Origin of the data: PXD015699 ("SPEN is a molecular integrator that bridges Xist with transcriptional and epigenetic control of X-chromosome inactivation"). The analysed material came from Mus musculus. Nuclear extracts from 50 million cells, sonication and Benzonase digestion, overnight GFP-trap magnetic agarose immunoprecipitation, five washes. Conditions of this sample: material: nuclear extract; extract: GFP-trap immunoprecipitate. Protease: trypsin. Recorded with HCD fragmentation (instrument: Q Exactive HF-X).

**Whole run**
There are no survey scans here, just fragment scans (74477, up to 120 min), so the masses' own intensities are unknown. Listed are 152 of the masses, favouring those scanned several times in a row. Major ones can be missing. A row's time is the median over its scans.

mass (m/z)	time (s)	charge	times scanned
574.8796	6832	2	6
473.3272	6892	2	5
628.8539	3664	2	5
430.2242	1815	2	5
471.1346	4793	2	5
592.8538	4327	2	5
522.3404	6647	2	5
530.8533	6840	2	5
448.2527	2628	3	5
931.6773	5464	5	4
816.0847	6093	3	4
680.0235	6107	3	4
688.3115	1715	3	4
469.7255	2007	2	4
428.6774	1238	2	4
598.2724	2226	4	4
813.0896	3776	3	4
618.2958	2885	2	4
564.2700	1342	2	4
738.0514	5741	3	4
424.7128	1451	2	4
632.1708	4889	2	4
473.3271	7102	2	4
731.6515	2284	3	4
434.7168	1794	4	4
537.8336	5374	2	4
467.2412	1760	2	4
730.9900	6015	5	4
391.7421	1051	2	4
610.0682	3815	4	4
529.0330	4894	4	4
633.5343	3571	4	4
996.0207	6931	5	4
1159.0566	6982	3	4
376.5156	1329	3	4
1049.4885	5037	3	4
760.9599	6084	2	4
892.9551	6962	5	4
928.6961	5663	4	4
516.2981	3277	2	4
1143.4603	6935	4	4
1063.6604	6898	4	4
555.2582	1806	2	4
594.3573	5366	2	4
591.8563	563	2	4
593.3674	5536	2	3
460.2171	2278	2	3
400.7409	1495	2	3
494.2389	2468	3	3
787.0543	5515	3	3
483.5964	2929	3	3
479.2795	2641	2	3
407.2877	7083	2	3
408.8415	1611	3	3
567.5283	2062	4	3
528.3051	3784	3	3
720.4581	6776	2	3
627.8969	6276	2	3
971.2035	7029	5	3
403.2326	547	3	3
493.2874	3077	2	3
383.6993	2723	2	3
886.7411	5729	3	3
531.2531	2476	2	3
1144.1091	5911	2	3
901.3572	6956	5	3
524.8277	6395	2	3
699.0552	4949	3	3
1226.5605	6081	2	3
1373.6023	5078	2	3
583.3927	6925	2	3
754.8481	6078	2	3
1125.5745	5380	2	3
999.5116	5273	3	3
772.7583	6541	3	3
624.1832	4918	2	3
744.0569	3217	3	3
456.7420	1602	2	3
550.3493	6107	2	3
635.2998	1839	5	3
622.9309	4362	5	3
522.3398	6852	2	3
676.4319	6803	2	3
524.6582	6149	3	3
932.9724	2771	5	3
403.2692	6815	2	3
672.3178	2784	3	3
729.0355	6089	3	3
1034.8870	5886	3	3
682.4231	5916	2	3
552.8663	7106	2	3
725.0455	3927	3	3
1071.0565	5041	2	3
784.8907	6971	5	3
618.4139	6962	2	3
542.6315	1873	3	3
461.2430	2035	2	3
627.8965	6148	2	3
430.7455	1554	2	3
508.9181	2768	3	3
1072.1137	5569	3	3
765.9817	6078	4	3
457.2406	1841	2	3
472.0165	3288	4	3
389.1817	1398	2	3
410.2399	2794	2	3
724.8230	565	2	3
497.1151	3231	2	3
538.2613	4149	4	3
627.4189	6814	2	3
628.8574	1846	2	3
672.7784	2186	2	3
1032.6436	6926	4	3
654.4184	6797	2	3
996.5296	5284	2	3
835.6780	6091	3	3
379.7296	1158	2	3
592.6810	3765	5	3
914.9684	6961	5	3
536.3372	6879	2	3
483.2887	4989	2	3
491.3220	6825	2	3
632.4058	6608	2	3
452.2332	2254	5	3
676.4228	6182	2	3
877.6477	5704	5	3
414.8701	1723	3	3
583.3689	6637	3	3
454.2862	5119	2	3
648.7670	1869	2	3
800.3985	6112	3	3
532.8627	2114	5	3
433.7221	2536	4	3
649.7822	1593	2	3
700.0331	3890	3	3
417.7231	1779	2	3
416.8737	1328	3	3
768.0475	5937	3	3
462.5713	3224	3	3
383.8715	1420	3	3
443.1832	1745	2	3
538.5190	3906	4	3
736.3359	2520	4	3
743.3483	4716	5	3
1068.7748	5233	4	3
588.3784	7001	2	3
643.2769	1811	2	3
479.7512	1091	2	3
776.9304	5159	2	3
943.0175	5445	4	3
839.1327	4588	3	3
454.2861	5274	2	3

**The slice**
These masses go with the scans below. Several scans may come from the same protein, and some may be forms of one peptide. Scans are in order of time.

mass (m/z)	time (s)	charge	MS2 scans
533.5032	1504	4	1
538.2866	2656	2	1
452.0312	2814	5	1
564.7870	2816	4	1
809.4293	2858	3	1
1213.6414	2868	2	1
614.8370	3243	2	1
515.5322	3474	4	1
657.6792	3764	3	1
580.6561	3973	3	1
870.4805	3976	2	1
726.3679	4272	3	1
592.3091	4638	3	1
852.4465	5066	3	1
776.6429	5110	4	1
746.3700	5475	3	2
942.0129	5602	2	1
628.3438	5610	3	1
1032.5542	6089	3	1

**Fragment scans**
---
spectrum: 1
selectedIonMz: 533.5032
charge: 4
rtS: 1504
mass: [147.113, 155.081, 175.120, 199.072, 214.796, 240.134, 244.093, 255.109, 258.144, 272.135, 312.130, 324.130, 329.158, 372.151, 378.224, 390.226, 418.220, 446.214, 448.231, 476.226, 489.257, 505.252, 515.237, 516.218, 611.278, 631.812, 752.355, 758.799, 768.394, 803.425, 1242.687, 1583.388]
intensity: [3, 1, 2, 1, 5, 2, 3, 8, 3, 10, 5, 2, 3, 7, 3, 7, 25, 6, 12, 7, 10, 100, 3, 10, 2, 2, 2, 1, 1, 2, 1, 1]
Peak annotations:
- 147.113: y1 +K
- 803.425: y7
- 631.812: y11++
- 244.093: b2 +NE
- 372.151: b3 +Q
- 611.278: b6 +PAA
- 258.144: y2-NH3
- 752.355: y14-NH3++
Ranking:
1. NEQPAASGNDSEKEQASLQK	0.90
From: Aurora kinase A (Aurka, P97477)

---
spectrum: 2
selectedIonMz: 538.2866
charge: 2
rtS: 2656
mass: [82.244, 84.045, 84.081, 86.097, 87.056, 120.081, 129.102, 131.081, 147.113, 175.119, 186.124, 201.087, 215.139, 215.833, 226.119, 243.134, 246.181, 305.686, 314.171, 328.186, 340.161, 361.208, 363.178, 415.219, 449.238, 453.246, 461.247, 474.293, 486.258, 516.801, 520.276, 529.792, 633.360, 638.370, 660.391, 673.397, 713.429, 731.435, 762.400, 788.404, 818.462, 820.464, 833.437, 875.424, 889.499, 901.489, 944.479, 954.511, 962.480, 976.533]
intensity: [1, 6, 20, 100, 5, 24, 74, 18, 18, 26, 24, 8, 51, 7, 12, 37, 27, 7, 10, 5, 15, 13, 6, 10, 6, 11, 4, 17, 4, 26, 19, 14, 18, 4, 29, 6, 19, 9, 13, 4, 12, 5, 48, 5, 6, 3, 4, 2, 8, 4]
Peak annotations:
- 449.238: y3 +TYR(+10)
- 520.276: y4 +A
- 633.360: y5 +I
- 762.400: y6 +E
- 833.437: y7 +A
- 962.480: y8 +E
- 243.134: b2 +LE
- 314.171: b3 +A
- 944.479: y8-H2O
- 215.139: a2
- 415.219: int(EIAT)
- 84.045: imm. E-H2O
- 86.097: imm. L/I
Ranking:
1. LEAEIATYR(+10)	0.99

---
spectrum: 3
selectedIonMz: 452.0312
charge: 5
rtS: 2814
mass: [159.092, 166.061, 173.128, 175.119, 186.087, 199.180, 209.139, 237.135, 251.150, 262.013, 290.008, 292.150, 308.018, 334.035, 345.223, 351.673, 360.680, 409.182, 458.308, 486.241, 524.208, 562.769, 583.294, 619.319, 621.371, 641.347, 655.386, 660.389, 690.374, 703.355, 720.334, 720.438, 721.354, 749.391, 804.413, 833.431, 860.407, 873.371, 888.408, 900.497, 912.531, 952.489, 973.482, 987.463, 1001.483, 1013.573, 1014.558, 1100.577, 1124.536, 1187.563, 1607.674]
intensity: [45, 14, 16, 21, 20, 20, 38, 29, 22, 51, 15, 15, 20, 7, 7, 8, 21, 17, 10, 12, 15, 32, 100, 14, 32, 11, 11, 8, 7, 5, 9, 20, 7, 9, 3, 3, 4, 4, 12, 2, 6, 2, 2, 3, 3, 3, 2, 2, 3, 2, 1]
Peak annotations:
- 175.119: y1 +R
- 486.241: y4 +SHS
- 583.294: y5 +P
- 292.150: y5++
- 360.680: y6++ +H
- 833.431: y7 +I
- 237.135: b2 +HV
- 409.182: b4 +GD
- 524.208: b5 +D
- 1124.536: b10
- 562.769: b10++
- 351.673: y6-H2O++
- 973.482: y16-NH3++
- 209.139: a2
- 251.150: int(IH)
- 159.092: imm. W
Ranking:
1. HVGDDTTRLEIWIHPSHSR	0.99
From: Telomerase-binding protein EST1A (Smg6, P61406)

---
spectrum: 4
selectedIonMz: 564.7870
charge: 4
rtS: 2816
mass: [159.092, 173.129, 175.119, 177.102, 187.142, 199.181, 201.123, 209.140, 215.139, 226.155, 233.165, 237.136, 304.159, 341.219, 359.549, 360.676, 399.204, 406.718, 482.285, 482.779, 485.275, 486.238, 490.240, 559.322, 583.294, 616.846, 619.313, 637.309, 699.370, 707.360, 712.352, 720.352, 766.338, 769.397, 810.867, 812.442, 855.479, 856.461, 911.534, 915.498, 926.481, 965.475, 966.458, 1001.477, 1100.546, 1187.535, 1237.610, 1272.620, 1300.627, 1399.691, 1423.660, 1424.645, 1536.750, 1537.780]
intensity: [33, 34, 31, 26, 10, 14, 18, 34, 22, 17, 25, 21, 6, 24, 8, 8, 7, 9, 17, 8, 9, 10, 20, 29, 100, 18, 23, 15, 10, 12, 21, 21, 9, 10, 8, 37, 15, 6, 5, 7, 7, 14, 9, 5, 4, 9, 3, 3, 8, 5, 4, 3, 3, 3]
The same neutral mass as scan 3, at another charge and at about the same time. The peaks in common include that scan's b2, y1, y4, y5 and y6++.
Peak annotations:
- 175.119: y1 +R
- 399.204: y3 +HS
- 486.238: y4 +S
- 583.294: y5 +P
- 720.352: y6 +H
- 360.676: y6++
- 237.136: b2 +HV
- 1237.610: b11
- 619.313: b11++
- 712.352: b12++ +W
- 1536.750: b13 +I
- 209.140: a2
- 159.092: imm. W
Ranking:
1. HVGDDTTRLEIWIHPSHSR	0.90
From: Telomerase-binding protein EST1A (Smg6, P61406)

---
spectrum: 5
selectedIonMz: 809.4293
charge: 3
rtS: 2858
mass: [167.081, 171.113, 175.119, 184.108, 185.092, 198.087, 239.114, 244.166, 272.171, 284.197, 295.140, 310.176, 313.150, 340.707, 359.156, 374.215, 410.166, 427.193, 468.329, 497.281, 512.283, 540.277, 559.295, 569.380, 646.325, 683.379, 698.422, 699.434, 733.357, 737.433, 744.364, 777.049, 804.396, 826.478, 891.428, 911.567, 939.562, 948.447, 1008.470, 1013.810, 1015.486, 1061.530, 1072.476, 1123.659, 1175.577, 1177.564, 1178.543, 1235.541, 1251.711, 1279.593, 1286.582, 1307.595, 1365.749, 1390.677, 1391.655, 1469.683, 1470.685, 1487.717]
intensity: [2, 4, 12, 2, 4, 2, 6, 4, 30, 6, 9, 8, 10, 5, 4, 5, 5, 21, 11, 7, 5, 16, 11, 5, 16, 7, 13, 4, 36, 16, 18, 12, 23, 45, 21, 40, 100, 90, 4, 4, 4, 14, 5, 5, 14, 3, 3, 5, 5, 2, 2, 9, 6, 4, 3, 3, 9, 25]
Peak annotations:
- 175.119: y1 +R
- 374.215: y3 +AQ
- 559.295: y5 +GQ
- 646.325: y6 +S
- 733.357: y7 +S
- 804.396: y8 +A
- 891.428: y9 +S
- 948.447: y10 +G
- 1061.530: y11 +L
- 1175.577: y12 +N
- 1390.677: y14 +SQ
- 1487.717: y15 +P
- 744.364: y15++
- 468.329: b4
- 569.380: b5 +T
- 698.422: b6 +E
- 826.478: b7 +Q
- 939.562: b8 +I
- 1123.659: b10 +PS
- 1251.711: b11 +Q
- 1365.749: b12 +N
- 683.379: b12++
- 1470.685: y15-NH3
- 340.707: b6-H2O++
- 911.567: a8
- 167.081: int(PS-H2O)
- 171.113: int(LG)
- 185.092: int(PS)
- 295.140: int(PSQ-H2O)
- 313.150: int(PSQ)
- 359.156: int(TEQ)
- 427.193: int(PSQN)
- 540.277: int(PSQNL)
Ranking:
1. RVLVTEQIPSQNLGSASSGQAQR	0.99
From: Aurora kinase A (Aurka, P97477)

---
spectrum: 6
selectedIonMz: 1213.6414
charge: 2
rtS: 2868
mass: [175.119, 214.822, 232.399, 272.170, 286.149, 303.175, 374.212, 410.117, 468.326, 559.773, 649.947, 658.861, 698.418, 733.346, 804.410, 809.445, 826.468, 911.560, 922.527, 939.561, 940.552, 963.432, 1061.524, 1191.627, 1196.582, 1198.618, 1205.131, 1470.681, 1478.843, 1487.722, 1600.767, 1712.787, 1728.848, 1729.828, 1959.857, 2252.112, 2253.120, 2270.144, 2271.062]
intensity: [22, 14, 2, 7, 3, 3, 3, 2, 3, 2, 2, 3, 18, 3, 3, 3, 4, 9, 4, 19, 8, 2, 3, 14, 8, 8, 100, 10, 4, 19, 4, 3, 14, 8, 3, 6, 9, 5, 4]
The same neutral mass as scan 5, in a different charge state and at about the same time. Recurring here: scan 5's b7, b8, y1, y3, y7, y8, y11 and y15.
Peak annotations:
- 175.119: y1 +R
- 303.175: y2 +Q
- 374.212: y3 +A
- 733.346: y7
- 804.410: y8 +A
- 1061.524: y11 +LGS
- 1487.722: y15
- 1600.767: y16 +I
- 1728.848: y17 +Q
- 2270.144: y22
- 468.326: b4
- 698.418: b6 +TE
- 826.468: b7 +Q
- 939.561: b8 +I
- 1478.843: b13
- 2252.112: b22
- 286.149: y2-NH3
- 1470.681: y15-NH3
- 2253.120: y22-NH3
- 809.445: b7-NH3
- 922.527: b8-NH3
- 911.560: a8
- 1205.131: parent-NH3++
Ranking:
1. RVLVTEQIPSQNLGSASSGQAQR	0.99
From: Aurora kinase A (Aurka, P97477)

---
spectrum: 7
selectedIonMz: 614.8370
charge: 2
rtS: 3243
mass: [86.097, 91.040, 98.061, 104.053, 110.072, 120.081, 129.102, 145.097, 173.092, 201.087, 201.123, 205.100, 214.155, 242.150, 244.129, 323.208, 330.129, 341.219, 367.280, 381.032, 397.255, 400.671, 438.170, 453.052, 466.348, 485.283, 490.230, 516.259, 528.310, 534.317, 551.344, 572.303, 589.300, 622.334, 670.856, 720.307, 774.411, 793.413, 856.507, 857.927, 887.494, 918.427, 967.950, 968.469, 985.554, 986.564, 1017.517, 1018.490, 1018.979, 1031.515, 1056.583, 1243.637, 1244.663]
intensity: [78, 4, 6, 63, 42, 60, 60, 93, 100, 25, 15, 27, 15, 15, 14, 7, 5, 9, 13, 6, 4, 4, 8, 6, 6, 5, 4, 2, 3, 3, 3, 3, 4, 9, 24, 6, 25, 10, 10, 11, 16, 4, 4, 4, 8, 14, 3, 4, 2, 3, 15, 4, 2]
Peak annotations:
- 367.280: y3 +VLK(+8)
- 466.348: y4 +V
- 856.507: y7 +NEF
- 985.554: y8 +E
- 1056.583: y9 +A
- 173.092: b2 +TA
- 244.129: b3 +A
- 145.097: a2
- 201.087: int(AE)
- 490.230: int(NEFV)
- 86.097: imm. L/I
- 120.081: imm. F
Ranking:
1. TAAENEFVVLK(+8)	0.99

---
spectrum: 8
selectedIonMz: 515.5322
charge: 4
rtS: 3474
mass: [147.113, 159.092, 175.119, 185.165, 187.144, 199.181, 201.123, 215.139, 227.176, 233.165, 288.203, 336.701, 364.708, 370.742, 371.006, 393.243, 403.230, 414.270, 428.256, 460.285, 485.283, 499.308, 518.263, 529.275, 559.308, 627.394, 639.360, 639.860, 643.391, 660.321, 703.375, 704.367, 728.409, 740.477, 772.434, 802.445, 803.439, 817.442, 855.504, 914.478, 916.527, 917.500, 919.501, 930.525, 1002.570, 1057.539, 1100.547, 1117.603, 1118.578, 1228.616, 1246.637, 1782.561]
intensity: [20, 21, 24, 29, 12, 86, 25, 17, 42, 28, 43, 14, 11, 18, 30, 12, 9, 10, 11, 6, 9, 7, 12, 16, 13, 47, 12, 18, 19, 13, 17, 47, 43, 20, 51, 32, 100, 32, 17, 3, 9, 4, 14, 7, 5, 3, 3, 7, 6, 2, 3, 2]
Peak annotations:
- 147.113: y1 +K
- 414.270: y4 +PLG
- 627.394: y6 +GR
- 740.477: y7 +I
- 370.742: y7++
- 855.504: y8 +D
- 428.256: y8++
- 1002.570: y9 +F
- 1117.603: y10 +D
- 559.308: y10++
- 1246.637: y11 +E
- 1057.539: b8
- 529.275: b8++
- 660.321: b10++ +FD
- 159.092: imm. W
Ranking:
1. KRQWTLEDFDIGRPLGK	0.99
From: Aurora kinase A (Aurka, P97477)

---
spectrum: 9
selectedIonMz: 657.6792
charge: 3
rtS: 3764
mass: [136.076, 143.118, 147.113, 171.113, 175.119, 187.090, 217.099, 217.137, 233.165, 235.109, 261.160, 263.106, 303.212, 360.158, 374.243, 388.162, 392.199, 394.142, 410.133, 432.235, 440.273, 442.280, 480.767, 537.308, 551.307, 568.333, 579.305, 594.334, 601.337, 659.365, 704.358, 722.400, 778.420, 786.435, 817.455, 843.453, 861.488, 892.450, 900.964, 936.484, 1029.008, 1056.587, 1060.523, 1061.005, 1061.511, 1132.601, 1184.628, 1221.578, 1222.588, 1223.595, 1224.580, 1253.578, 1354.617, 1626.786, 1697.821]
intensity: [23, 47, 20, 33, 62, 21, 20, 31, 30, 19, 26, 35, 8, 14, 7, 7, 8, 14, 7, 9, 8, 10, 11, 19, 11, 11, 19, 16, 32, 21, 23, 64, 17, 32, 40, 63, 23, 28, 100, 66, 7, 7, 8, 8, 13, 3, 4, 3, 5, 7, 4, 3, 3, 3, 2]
Peak annotations:
- 175.119: y1 +R
- 480.767: y8++
- 537.308: y9++ +L
- 601.337: y10++ +Q
- 722.400: y12++ +EL
- 786.435: y13++ +Q
- 843.453: y14++ +N
- 900.964: y15++ +D
- 936.484: y16++ +A
- 171.113: b2 +VA
- 1056.587: y9-NH3
- 892.450: y15-NH3++
- 143.118: a2
Ranking:
1. VADNQELQLSNLLSRDR	0.99
From: Telomerase-binding protein EST1A (Smg6, P61406)

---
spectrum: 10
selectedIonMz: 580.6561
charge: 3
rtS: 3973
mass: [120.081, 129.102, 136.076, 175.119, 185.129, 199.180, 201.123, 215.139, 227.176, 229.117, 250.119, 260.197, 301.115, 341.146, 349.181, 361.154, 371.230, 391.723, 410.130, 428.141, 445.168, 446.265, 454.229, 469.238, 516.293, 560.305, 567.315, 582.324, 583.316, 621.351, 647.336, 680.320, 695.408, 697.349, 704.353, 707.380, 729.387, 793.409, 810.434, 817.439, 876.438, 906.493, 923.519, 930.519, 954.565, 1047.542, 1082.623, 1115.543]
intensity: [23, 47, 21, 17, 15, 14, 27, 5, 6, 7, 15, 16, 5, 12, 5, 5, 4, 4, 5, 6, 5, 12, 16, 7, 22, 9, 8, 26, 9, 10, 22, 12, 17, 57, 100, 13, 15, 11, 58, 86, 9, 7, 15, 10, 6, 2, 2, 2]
Peak annotations:
- 260.197: y2 +LK
- 446.265: y4 +GE
- 560.305: y5 +N
- 647.336: y6 +S
- 704.353: y7 +G
- 817.439: y8 +L
- 930.519: y9 +L
- 229.117: b2 +DI
- 583.316: b5 +KPE
- 697.349: b6 +N
- 349.181: b6++
- 810.434: b7 +L
- 923.519: b8 +L
- 129.102: y1-H2O
- 371.230: y3-H2O
- 680.320: b6-NH3
- 793.409: b7-NH3
- 906.493: b8-NH3
- 582.324: b11-NH3++
- 201.123: a2
- 199.180: int(LL-CO)
- 227.176: int(LL)
- 301.115: int(NGE)
- 341.146: int(PEN)
- 454.229: int(PENL)
- 469.238: int(KPEN)
- 567.315: int(PENLL)
Ranking:
1. DIKPENLLLGSNGELK	0.99
From: Aurora kinase A (Aurka, P97477)

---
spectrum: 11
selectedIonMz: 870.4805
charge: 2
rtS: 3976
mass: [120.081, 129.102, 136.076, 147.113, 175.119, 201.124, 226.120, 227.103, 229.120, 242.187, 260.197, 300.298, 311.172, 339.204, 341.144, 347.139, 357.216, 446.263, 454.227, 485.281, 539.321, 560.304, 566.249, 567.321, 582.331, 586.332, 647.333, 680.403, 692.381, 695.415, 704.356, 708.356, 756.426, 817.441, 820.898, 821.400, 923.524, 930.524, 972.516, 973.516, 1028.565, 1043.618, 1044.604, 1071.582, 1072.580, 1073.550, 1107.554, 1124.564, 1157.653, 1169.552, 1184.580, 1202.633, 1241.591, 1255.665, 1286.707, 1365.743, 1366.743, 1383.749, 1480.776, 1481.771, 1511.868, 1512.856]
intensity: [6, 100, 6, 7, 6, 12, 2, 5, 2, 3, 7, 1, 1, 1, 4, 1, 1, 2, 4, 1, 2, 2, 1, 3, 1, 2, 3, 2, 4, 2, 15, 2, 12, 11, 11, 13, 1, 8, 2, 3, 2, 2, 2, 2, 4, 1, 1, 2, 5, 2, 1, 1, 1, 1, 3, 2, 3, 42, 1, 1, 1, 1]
Same neutral mass as scan 10, at another charge and at about the same time. Recurring here: scan 10's b8, y2, y4, y5, y6, y7, y8 and y9.
Peak annotations:
- 147.113: y1 +K
- 260.197: y2 +L
- 446.263: y4 +GE
- 560.304: y5 +N
- 647.333: y6 +S
- 704.356: y7 +G
- 817.441: y8 +L
- 930.524: y9 +L
- 1043.618: y10 +L
- 1157.653: y11 +N
- 1286.707: y12 +E
- 1383.749: y13 +P
- 692.381: y13++
- 1511.868: y14 +K
- 756.426: y14++
- 229.120: b2 +DI
- 357.216: b3 +K
- 923.524: b8
- 1480.776: b14
- 129.102: y1-H2O
- 242.187: y2-H2O
- 1365.743: y13-H2O
- 1366.743: y13-NH3
- 339.204: b3-H2O
- 201.124: a2
- 227.103: int(PE)
- 341.144: int(PEN)
- 680.403: int(PENLLL)
- 1481.771: b14 M+1
Ranking:
1. DIKPENLLLGSNGELK	0.99
From: Aurora kinase A (Aurka, P97477)

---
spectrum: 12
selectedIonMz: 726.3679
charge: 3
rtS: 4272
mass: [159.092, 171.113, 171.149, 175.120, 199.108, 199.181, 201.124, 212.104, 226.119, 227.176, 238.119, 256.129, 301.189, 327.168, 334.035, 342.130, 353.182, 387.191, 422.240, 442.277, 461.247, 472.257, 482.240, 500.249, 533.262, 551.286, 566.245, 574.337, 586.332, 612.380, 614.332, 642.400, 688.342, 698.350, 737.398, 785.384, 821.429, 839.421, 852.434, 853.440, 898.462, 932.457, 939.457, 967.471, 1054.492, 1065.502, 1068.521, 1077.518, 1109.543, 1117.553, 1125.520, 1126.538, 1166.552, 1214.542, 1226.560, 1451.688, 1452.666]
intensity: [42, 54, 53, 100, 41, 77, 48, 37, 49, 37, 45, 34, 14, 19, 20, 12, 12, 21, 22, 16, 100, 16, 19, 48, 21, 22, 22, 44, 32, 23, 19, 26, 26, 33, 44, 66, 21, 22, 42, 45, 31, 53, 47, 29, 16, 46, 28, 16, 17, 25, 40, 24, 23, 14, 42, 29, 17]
Peak annotations:
- 175.120: y1 +R
- 461.247: y4 +GTQ
- 574.337: y5 +L
- 737.398: y6 +Y
- 852.434: y7 +D
- 939.457: y8 +S
- 1125.520: y10 +GE
- 1226.560: y11 +T
- 1451.688: y13 +PQ
- 227.176: b2 +IL
- 387.191: y3-NH3
- 199.181: a2
- 238.119: int(PSA-H2O)
- 256.129: int(PSA)
- 327.168: int(PQT)
- 353.182: int(PSAP)
- 500.249: int(PSAPF)
- 853.440: y7 M+1
Ranking:
1. ILPSAPFPQTGESDYLGTQR	0.99
From: Forkhead box protein R2 (Foxr2, Q3UM89)

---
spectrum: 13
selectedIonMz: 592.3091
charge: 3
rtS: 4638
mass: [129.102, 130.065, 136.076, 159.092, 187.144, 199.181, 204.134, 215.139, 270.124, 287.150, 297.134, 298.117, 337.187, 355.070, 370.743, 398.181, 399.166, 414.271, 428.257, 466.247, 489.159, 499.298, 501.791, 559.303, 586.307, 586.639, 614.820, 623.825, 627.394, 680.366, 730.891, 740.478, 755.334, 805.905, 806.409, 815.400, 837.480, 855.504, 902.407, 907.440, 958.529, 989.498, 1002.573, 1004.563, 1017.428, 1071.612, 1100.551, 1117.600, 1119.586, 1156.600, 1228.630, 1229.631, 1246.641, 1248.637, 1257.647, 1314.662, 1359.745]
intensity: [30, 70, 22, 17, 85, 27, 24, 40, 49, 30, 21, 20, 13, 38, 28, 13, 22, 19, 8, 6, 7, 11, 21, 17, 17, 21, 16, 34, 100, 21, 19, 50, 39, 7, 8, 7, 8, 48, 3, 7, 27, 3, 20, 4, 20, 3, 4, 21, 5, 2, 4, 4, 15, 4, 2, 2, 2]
Against scan 8, this peptide measures about 284.19 Da lighter. Recurring here: that scan's y7, y7++, y8, y8++, y9, y10, y10++ and y11.
Peak annotations:
- 204.134: y2 +GK
- 414.271: y4 +PL
- 627.394: y6 +GR
- 740.478: y7 +I
- 370.743: y7++
- 855.504: y8 +D
- 428.257: y8++
- 1002.573: y9 +F
- 501.791: y9++
- 1117.600: y10 +D
- 559.303: y10++
- 1246.641: y11 +E
- 623.825: y11++
- 680.366: y12++ +L
- 730.891: y13++ +T
- 129.102: y1-H2O
- 1228.630: y11-H2O
- 614.820: y11-H2O++
- 297.134: b2-H2O
- 298.117: b2-NH3
- 398.181: b3-H2O
- 399.166: b3-NH3
- 755.334: b6-H2O
- 902.407: b7-H2O
- 1017.428: b8-H2O
- 805.905: b14-H2O++
- 287.150: a2
- 586.307: parent-H2O+++
- 586.639: parent-NH3+++
- 187.144: int(TL-CO)
- 215.139: int(TL)
- 159.092: imm. W
- 806.409: b14-H2O++ M+1
- 1229.631: y11-H2O M+1
Ranking:
1. QWTLEDFDIGRPLGK	0.99
From: Aurora kinase A (Aurka, P97477)

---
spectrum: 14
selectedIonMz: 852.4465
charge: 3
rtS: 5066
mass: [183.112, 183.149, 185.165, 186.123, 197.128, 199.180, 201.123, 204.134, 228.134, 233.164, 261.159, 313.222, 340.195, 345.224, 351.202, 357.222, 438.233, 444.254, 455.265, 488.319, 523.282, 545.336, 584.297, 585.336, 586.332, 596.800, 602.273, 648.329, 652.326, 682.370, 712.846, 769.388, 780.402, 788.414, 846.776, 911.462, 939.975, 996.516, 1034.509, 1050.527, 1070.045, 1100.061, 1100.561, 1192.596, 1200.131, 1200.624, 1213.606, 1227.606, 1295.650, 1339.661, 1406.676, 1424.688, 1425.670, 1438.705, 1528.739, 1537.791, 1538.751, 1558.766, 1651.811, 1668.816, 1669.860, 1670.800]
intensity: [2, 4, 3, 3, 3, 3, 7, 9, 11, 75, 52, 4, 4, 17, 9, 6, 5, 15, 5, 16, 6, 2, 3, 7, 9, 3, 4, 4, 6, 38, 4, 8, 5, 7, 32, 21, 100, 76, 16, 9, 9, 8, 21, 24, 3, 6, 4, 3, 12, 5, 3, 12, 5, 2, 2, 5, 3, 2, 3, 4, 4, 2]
Peak annotations:
- 488.319: y4
- 444.254: y8++
- 682.370: y12++
- 788.414: y14++ +PD
- 1050.527: y18++
- 1100.061: y19++ +V
- 201.123: b2 +IS
- 357.222: b3 +R
- 585.336: b5 +VE
- 1192.596: b10
- 596.800: b10++
- 1339.661: b11 +F
- 1668.816: b14 +VTE
- 1034.509: b18++
- 1100.561: y10-NH3
- 1558.766: y14-NH3
- 183.112: b2-H2O
- 340.195: b3-NH3
- 1651.811: b14-NH3
- 846.776: parent-NH3+++
Ranking:
1. ISRVEFTFPDFVTEGARDLISR	0.90
From: Aurora kinase A (Aurka, P97477)

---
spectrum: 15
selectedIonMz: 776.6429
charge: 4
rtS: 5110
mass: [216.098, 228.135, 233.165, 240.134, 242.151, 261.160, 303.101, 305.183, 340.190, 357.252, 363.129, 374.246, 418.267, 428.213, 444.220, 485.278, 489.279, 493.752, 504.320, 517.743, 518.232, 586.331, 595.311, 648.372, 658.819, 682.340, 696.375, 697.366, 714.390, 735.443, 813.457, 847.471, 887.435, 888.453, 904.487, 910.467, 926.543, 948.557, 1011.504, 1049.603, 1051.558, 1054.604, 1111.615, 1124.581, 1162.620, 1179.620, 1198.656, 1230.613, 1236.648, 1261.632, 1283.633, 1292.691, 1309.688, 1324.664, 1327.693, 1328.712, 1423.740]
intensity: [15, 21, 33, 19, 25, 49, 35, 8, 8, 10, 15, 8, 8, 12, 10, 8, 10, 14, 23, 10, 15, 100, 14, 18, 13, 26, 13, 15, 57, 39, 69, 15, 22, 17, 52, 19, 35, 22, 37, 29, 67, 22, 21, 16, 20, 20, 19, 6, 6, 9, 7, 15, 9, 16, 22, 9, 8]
Peak annotations:
- 595.311: y4
- 682.340: y5 +S
- 910.467: y7 +LD
- 1011.504: y8 +T
- 1124.581: y9 +L
- 1324.664: y11 +EA
- 1423.740: y12 +V
- 303.101: b2 +(ac)-ME
Ranking:
1. (ac)-MEAPTTQPVKQENLAVEALTLDSPWHR	0.90
From: Zinc finger protein 444 (Zfp444, Q3TDV8)

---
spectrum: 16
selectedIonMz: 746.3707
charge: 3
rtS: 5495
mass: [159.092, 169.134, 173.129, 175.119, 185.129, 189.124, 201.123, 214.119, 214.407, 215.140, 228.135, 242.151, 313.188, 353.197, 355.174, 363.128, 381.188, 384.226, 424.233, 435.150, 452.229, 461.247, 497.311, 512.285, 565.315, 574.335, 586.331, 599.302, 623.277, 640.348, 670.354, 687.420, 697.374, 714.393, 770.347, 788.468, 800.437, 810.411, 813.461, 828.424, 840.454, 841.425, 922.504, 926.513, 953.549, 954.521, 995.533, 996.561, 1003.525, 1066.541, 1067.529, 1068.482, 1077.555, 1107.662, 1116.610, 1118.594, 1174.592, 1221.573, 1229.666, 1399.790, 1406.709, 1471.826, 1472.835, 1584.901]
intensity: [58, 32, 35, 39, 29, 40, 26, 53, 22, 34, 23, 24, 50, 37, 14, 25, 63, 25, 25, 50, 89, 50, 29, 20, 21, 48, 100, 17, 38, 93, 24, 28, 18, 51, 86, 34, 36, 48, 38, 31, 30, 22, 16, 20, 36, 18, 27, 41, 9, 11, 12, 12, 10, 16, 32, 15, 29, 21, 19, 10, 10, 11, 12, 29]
Peak annotations:
- 189.124: y2 +LG
- 640.348: y6
- 214.119: b3 +AAA
- 313.188: b4 +V
- 384.226: b5 +A
- 512.285: b6 +Q
- 670.354: b8 +GT
- 828.424: b10 +SA
- 242.151: y3-H2O
- 810.411: b10-H2O
- 452.229: int(PPWA)
- 565.315: int(PPWAL)
- 159.092: imm. W
Ranking:
1. AAAVAQGTSAPGPEGGGAFPPWALG	0.90
From: Zinc finger protein 444 (Zfp444, Q3TDV8)
Looks chimeric with: GLVREDAVLYLLEIPKGETVTILAQSR/4 at m/z 746.68, with y1 175.119, y4 461.247, y5 574.335, y6 687.420, y7 788.468, b9 953.549, b10 1116.610, y13 1399.790, b13 1471.826, b14 1584.901

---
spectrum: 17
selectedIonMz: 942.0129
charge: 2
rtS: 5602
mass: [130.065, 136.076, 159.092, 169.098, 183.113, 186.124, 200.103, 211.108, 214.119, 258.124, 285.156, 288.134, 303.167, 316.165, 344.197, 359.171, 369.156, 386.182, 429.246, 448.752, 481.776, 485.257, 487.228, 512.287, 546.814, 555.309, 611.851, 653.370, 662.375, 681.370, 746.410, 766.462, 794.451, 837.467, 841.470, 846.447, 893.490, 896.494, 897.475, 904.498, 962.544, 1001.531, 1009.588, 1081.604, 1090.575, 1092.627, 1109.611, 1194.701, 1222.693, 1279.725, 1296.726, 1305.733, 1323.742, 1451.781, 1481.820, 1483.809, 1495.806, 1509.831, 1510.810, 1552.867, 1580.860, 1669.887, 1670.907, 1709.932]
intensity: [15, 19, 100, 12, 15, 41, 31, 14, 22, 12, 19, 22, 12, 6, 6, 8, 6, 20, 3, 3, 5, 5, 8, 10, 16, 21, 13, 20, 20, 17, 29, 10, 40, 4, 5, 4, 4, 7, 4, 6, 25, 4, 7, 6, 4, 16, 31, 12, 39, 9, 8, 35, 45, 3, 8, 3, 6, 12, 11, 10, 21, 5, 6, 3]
Peak annotations:
- 303.167: y3 +QVG
- 214.119: b2 +NV
- 681.370: b6
- 794.451: b7 +I
- 962.544: b9 +PA
- 481.776: b9++
- 1109.611: b10 +F
- 555.309: b10++
- 1222.693: b11 +L
- 611.851: b11++
- 1323.742: b12 +T
- 662.375: b12++
- 1509.831: b13 +W
- 1580.860: b14 +A
- 904.498: b16++ +QV
- 285.156: y3-H2O
- 1305.733: b12-H2O
- 653.370: b12-H2O++
- 746.410: b13-H2O++
- 846.447: b15-NH3++
- 186.124: a2
- 766.462: a7
- 1194.701: a11
- 1481.820: a13
- 1552.867: a14
- 169.098: int(PA)
- 200.103: int(AQ)
- 258.124: int(WA)
- 288.134: int(TW)
- 316.165: int(PAF)
- 359.171: int(TWA)
- 386.182: int(WAQ)
- 487.228: int(TWAQ)
- 159.092: imm. W
Ranking:
1. NVPVRDIPAFLTWAQVG	0.99
From: Telomerase-binding protein EST1A (Smg6, P61406)

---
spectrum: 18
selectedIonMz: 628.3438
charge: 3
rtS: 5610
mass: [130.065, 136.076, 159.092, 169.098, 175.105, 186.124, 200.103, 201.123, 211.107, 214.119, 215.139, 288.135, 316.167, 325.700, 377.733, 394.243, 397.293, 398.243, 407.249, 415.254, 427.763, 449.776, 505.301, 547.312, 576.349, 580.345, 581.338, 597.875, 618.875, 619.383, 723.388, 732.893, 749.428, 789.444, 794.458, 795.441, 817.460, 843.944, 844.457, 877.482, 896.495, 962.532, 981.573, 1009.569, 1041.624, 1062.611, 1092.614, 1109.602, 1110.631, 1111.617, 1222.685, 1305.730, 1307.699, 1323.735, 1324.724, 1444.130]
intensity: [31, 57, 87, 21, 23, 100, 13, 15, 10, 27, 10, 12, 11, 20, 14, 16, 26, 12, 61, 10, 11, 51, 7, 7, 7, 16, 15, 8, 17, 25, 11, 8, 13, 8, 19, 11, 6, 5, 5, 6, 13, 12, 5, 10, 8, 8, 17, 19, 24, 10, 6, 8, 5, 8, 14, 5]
The same neutral mass as scan 17, in a different charge state and at about the same time. Shared peaks include that scan's b2, b7, b9, b10, b11 and b12.
Peak annotations:
- 175.105: y2 +VG
- 214.119: b2 +NV
- 794.458: b7
- 962.532: b9 +PA
- 1109.602: b10 +F
- 1222.685: b11 +L
- 1323.735: b12 +T
- 1305.730: b12-H2O
- 186.124: a2
- 581.338: int(PVRDI)
- 159.092: imm. W
Ranking:
1. NVPVRDIPAFLTWAQVG	0.90
From: Telomerase-binding protein EST1A (Smg6, P61406)

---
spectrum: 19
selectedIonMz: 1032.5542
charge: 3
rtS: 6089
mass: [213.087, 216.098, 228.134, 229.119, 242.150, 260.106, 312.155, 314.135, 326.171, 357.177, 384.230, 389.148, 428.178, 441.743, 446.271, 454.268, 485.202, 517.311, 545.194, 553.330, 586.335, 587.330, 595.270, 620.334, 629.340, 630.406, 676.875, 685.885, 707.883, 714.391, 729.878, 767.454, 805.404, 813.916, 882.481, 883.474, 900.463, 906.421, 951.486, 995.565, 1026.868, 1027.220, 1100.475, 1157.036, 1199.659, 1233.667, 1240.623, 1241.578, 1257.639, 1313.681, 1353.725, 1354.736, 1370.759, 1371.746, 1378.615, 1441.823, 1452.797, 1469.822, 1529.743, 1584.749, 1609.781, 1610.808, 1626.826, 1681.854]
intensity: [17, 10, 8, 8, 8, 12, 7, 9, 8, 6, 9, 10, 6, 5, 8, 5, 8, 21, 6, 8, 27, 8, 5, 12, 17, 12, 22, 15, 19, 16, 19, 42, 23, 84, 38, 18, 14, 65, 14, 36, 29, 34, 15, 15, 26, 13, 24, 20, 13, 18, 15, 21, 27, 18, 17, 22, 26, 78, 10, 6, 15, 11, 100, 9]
Peak annotations:
- 446.271: y4
- 517.311: y5 +A
- 767.454: y7 +HL
- 384.230: y7++
- 882.481: y8 +D
- 441.743: y8++
- 995.565: y9 +I
- 1199.659: y11 +GF
- 1313.681: y12 +N
- 707.883: y13++ +T
- 1626.826: y15 +PD
- 813.916: y15++
- 260.106: b2 +QM
- 389.148: b3 +E
- 900.463: b7
- 629.340: b10++ +PLF
- 1370.759: b11 +L
- 685.885: b11++
- 1469.822: b12 +V
- 1609.781: y15-NH3
- 805.404: y15-NH3++
- 485.202: b4-NH3
- 620.334: b10-H2O++
- 1353.725: b11-NH3
- 676.875: b11-H2O++
- 1452.797: b12-NH3
- 883.474: b15-NH3++
- 1441.823: a12
- 1026.868: parent-NH3+++
- 213.087: int(PD)
- 216.098: int(TN)
- 229.119: int(ID)
- 312.155: int(VPD)
- 314.135: int(PDT)
- 428.178: int(PDTN)
- 1354.736: b11-NH3 M+1
Ranking:
1. QMELEIRPLFLVPDTNGFIDHLASLAR	0.99
From: Telomerase-binding protein EST1A (Smg6, P61406)

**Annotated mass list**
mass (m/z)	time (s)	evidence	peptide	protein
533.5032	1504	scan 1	NEQPAASGNDSEKEQASLQK	Aurka
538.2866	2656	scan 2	LEAEIATYR(+10)	-
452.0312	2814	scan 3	HVGDDTTRLEIWIHPSHSR	Smg6
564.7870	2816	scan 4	HVGDDTTRLEIWIHPSHSR	Smg6
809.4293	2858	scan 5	RVLVTEQIPSQNLGSASSGQAQR	Aurka
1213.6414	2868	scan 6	RVLVTEQIPSQNLGSASSGQAQR	Aurka
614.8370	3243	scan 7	TAAENEFVVLK(+8)	-
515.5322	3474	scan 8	KRQWTLEDFDIGRPLGK	Aurka
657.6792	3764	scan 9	VADNQELQLSNLLSRDR	Smg6
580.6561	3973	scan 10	DIKPENLLLGSNGELK	Aurka
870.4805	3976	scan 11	DIKPENLLLGSNGELK	Aurka
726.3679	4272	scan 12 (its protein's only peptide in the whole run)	ILPSAPFPQTGESDYLGTQR	Foxr2 (rests on one peptide)
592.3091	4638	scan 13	QWTLEDFDIGRPLGK	Aurka
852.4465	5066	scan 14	ISRVEFTFPDFVTEGARDLISR	Aurka
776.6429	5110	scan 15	(ac)-MEAPTTQPVKQENLAVEALTLDSPWHR	Zfp444
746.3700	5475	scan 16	AAAVAQGTSAPGPEGGGAFPPWALG	Zfp444
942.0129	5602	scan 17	NVPVRDIPAFLTWAQVG	Smg6
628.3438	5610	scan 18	NVPVRDIPAFLTWAQVG	Smg6
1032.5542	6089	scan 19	QMELEIRPLFLVPDTNGFIDHLASLAR	Smg6

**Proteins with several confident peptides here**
- Scans 1, 5, 6, 8, 10, 11, 13 and 14: 6 peptides of Aurora kinase A (Aurka, P97477). These scans cover residues 23-45, 91-110, 116-132, 247-262 and 332-353 of its 395 residues.
- Scans 3, 4, 9, 17, 18 and 19: 4 peptides of Telomerase-binding protein EST1A (Smg6, P61406). These scans cover residues 586-602, 844-862, 1237-1263 and 1402-1418 of its 1418 residues.
- Scans 15 and 16: 2 peptides of Zinc finger protein 444 (Zfp444, Q3TDV8). These scans cover residues 1-27 and 307-331 of its 331 residues.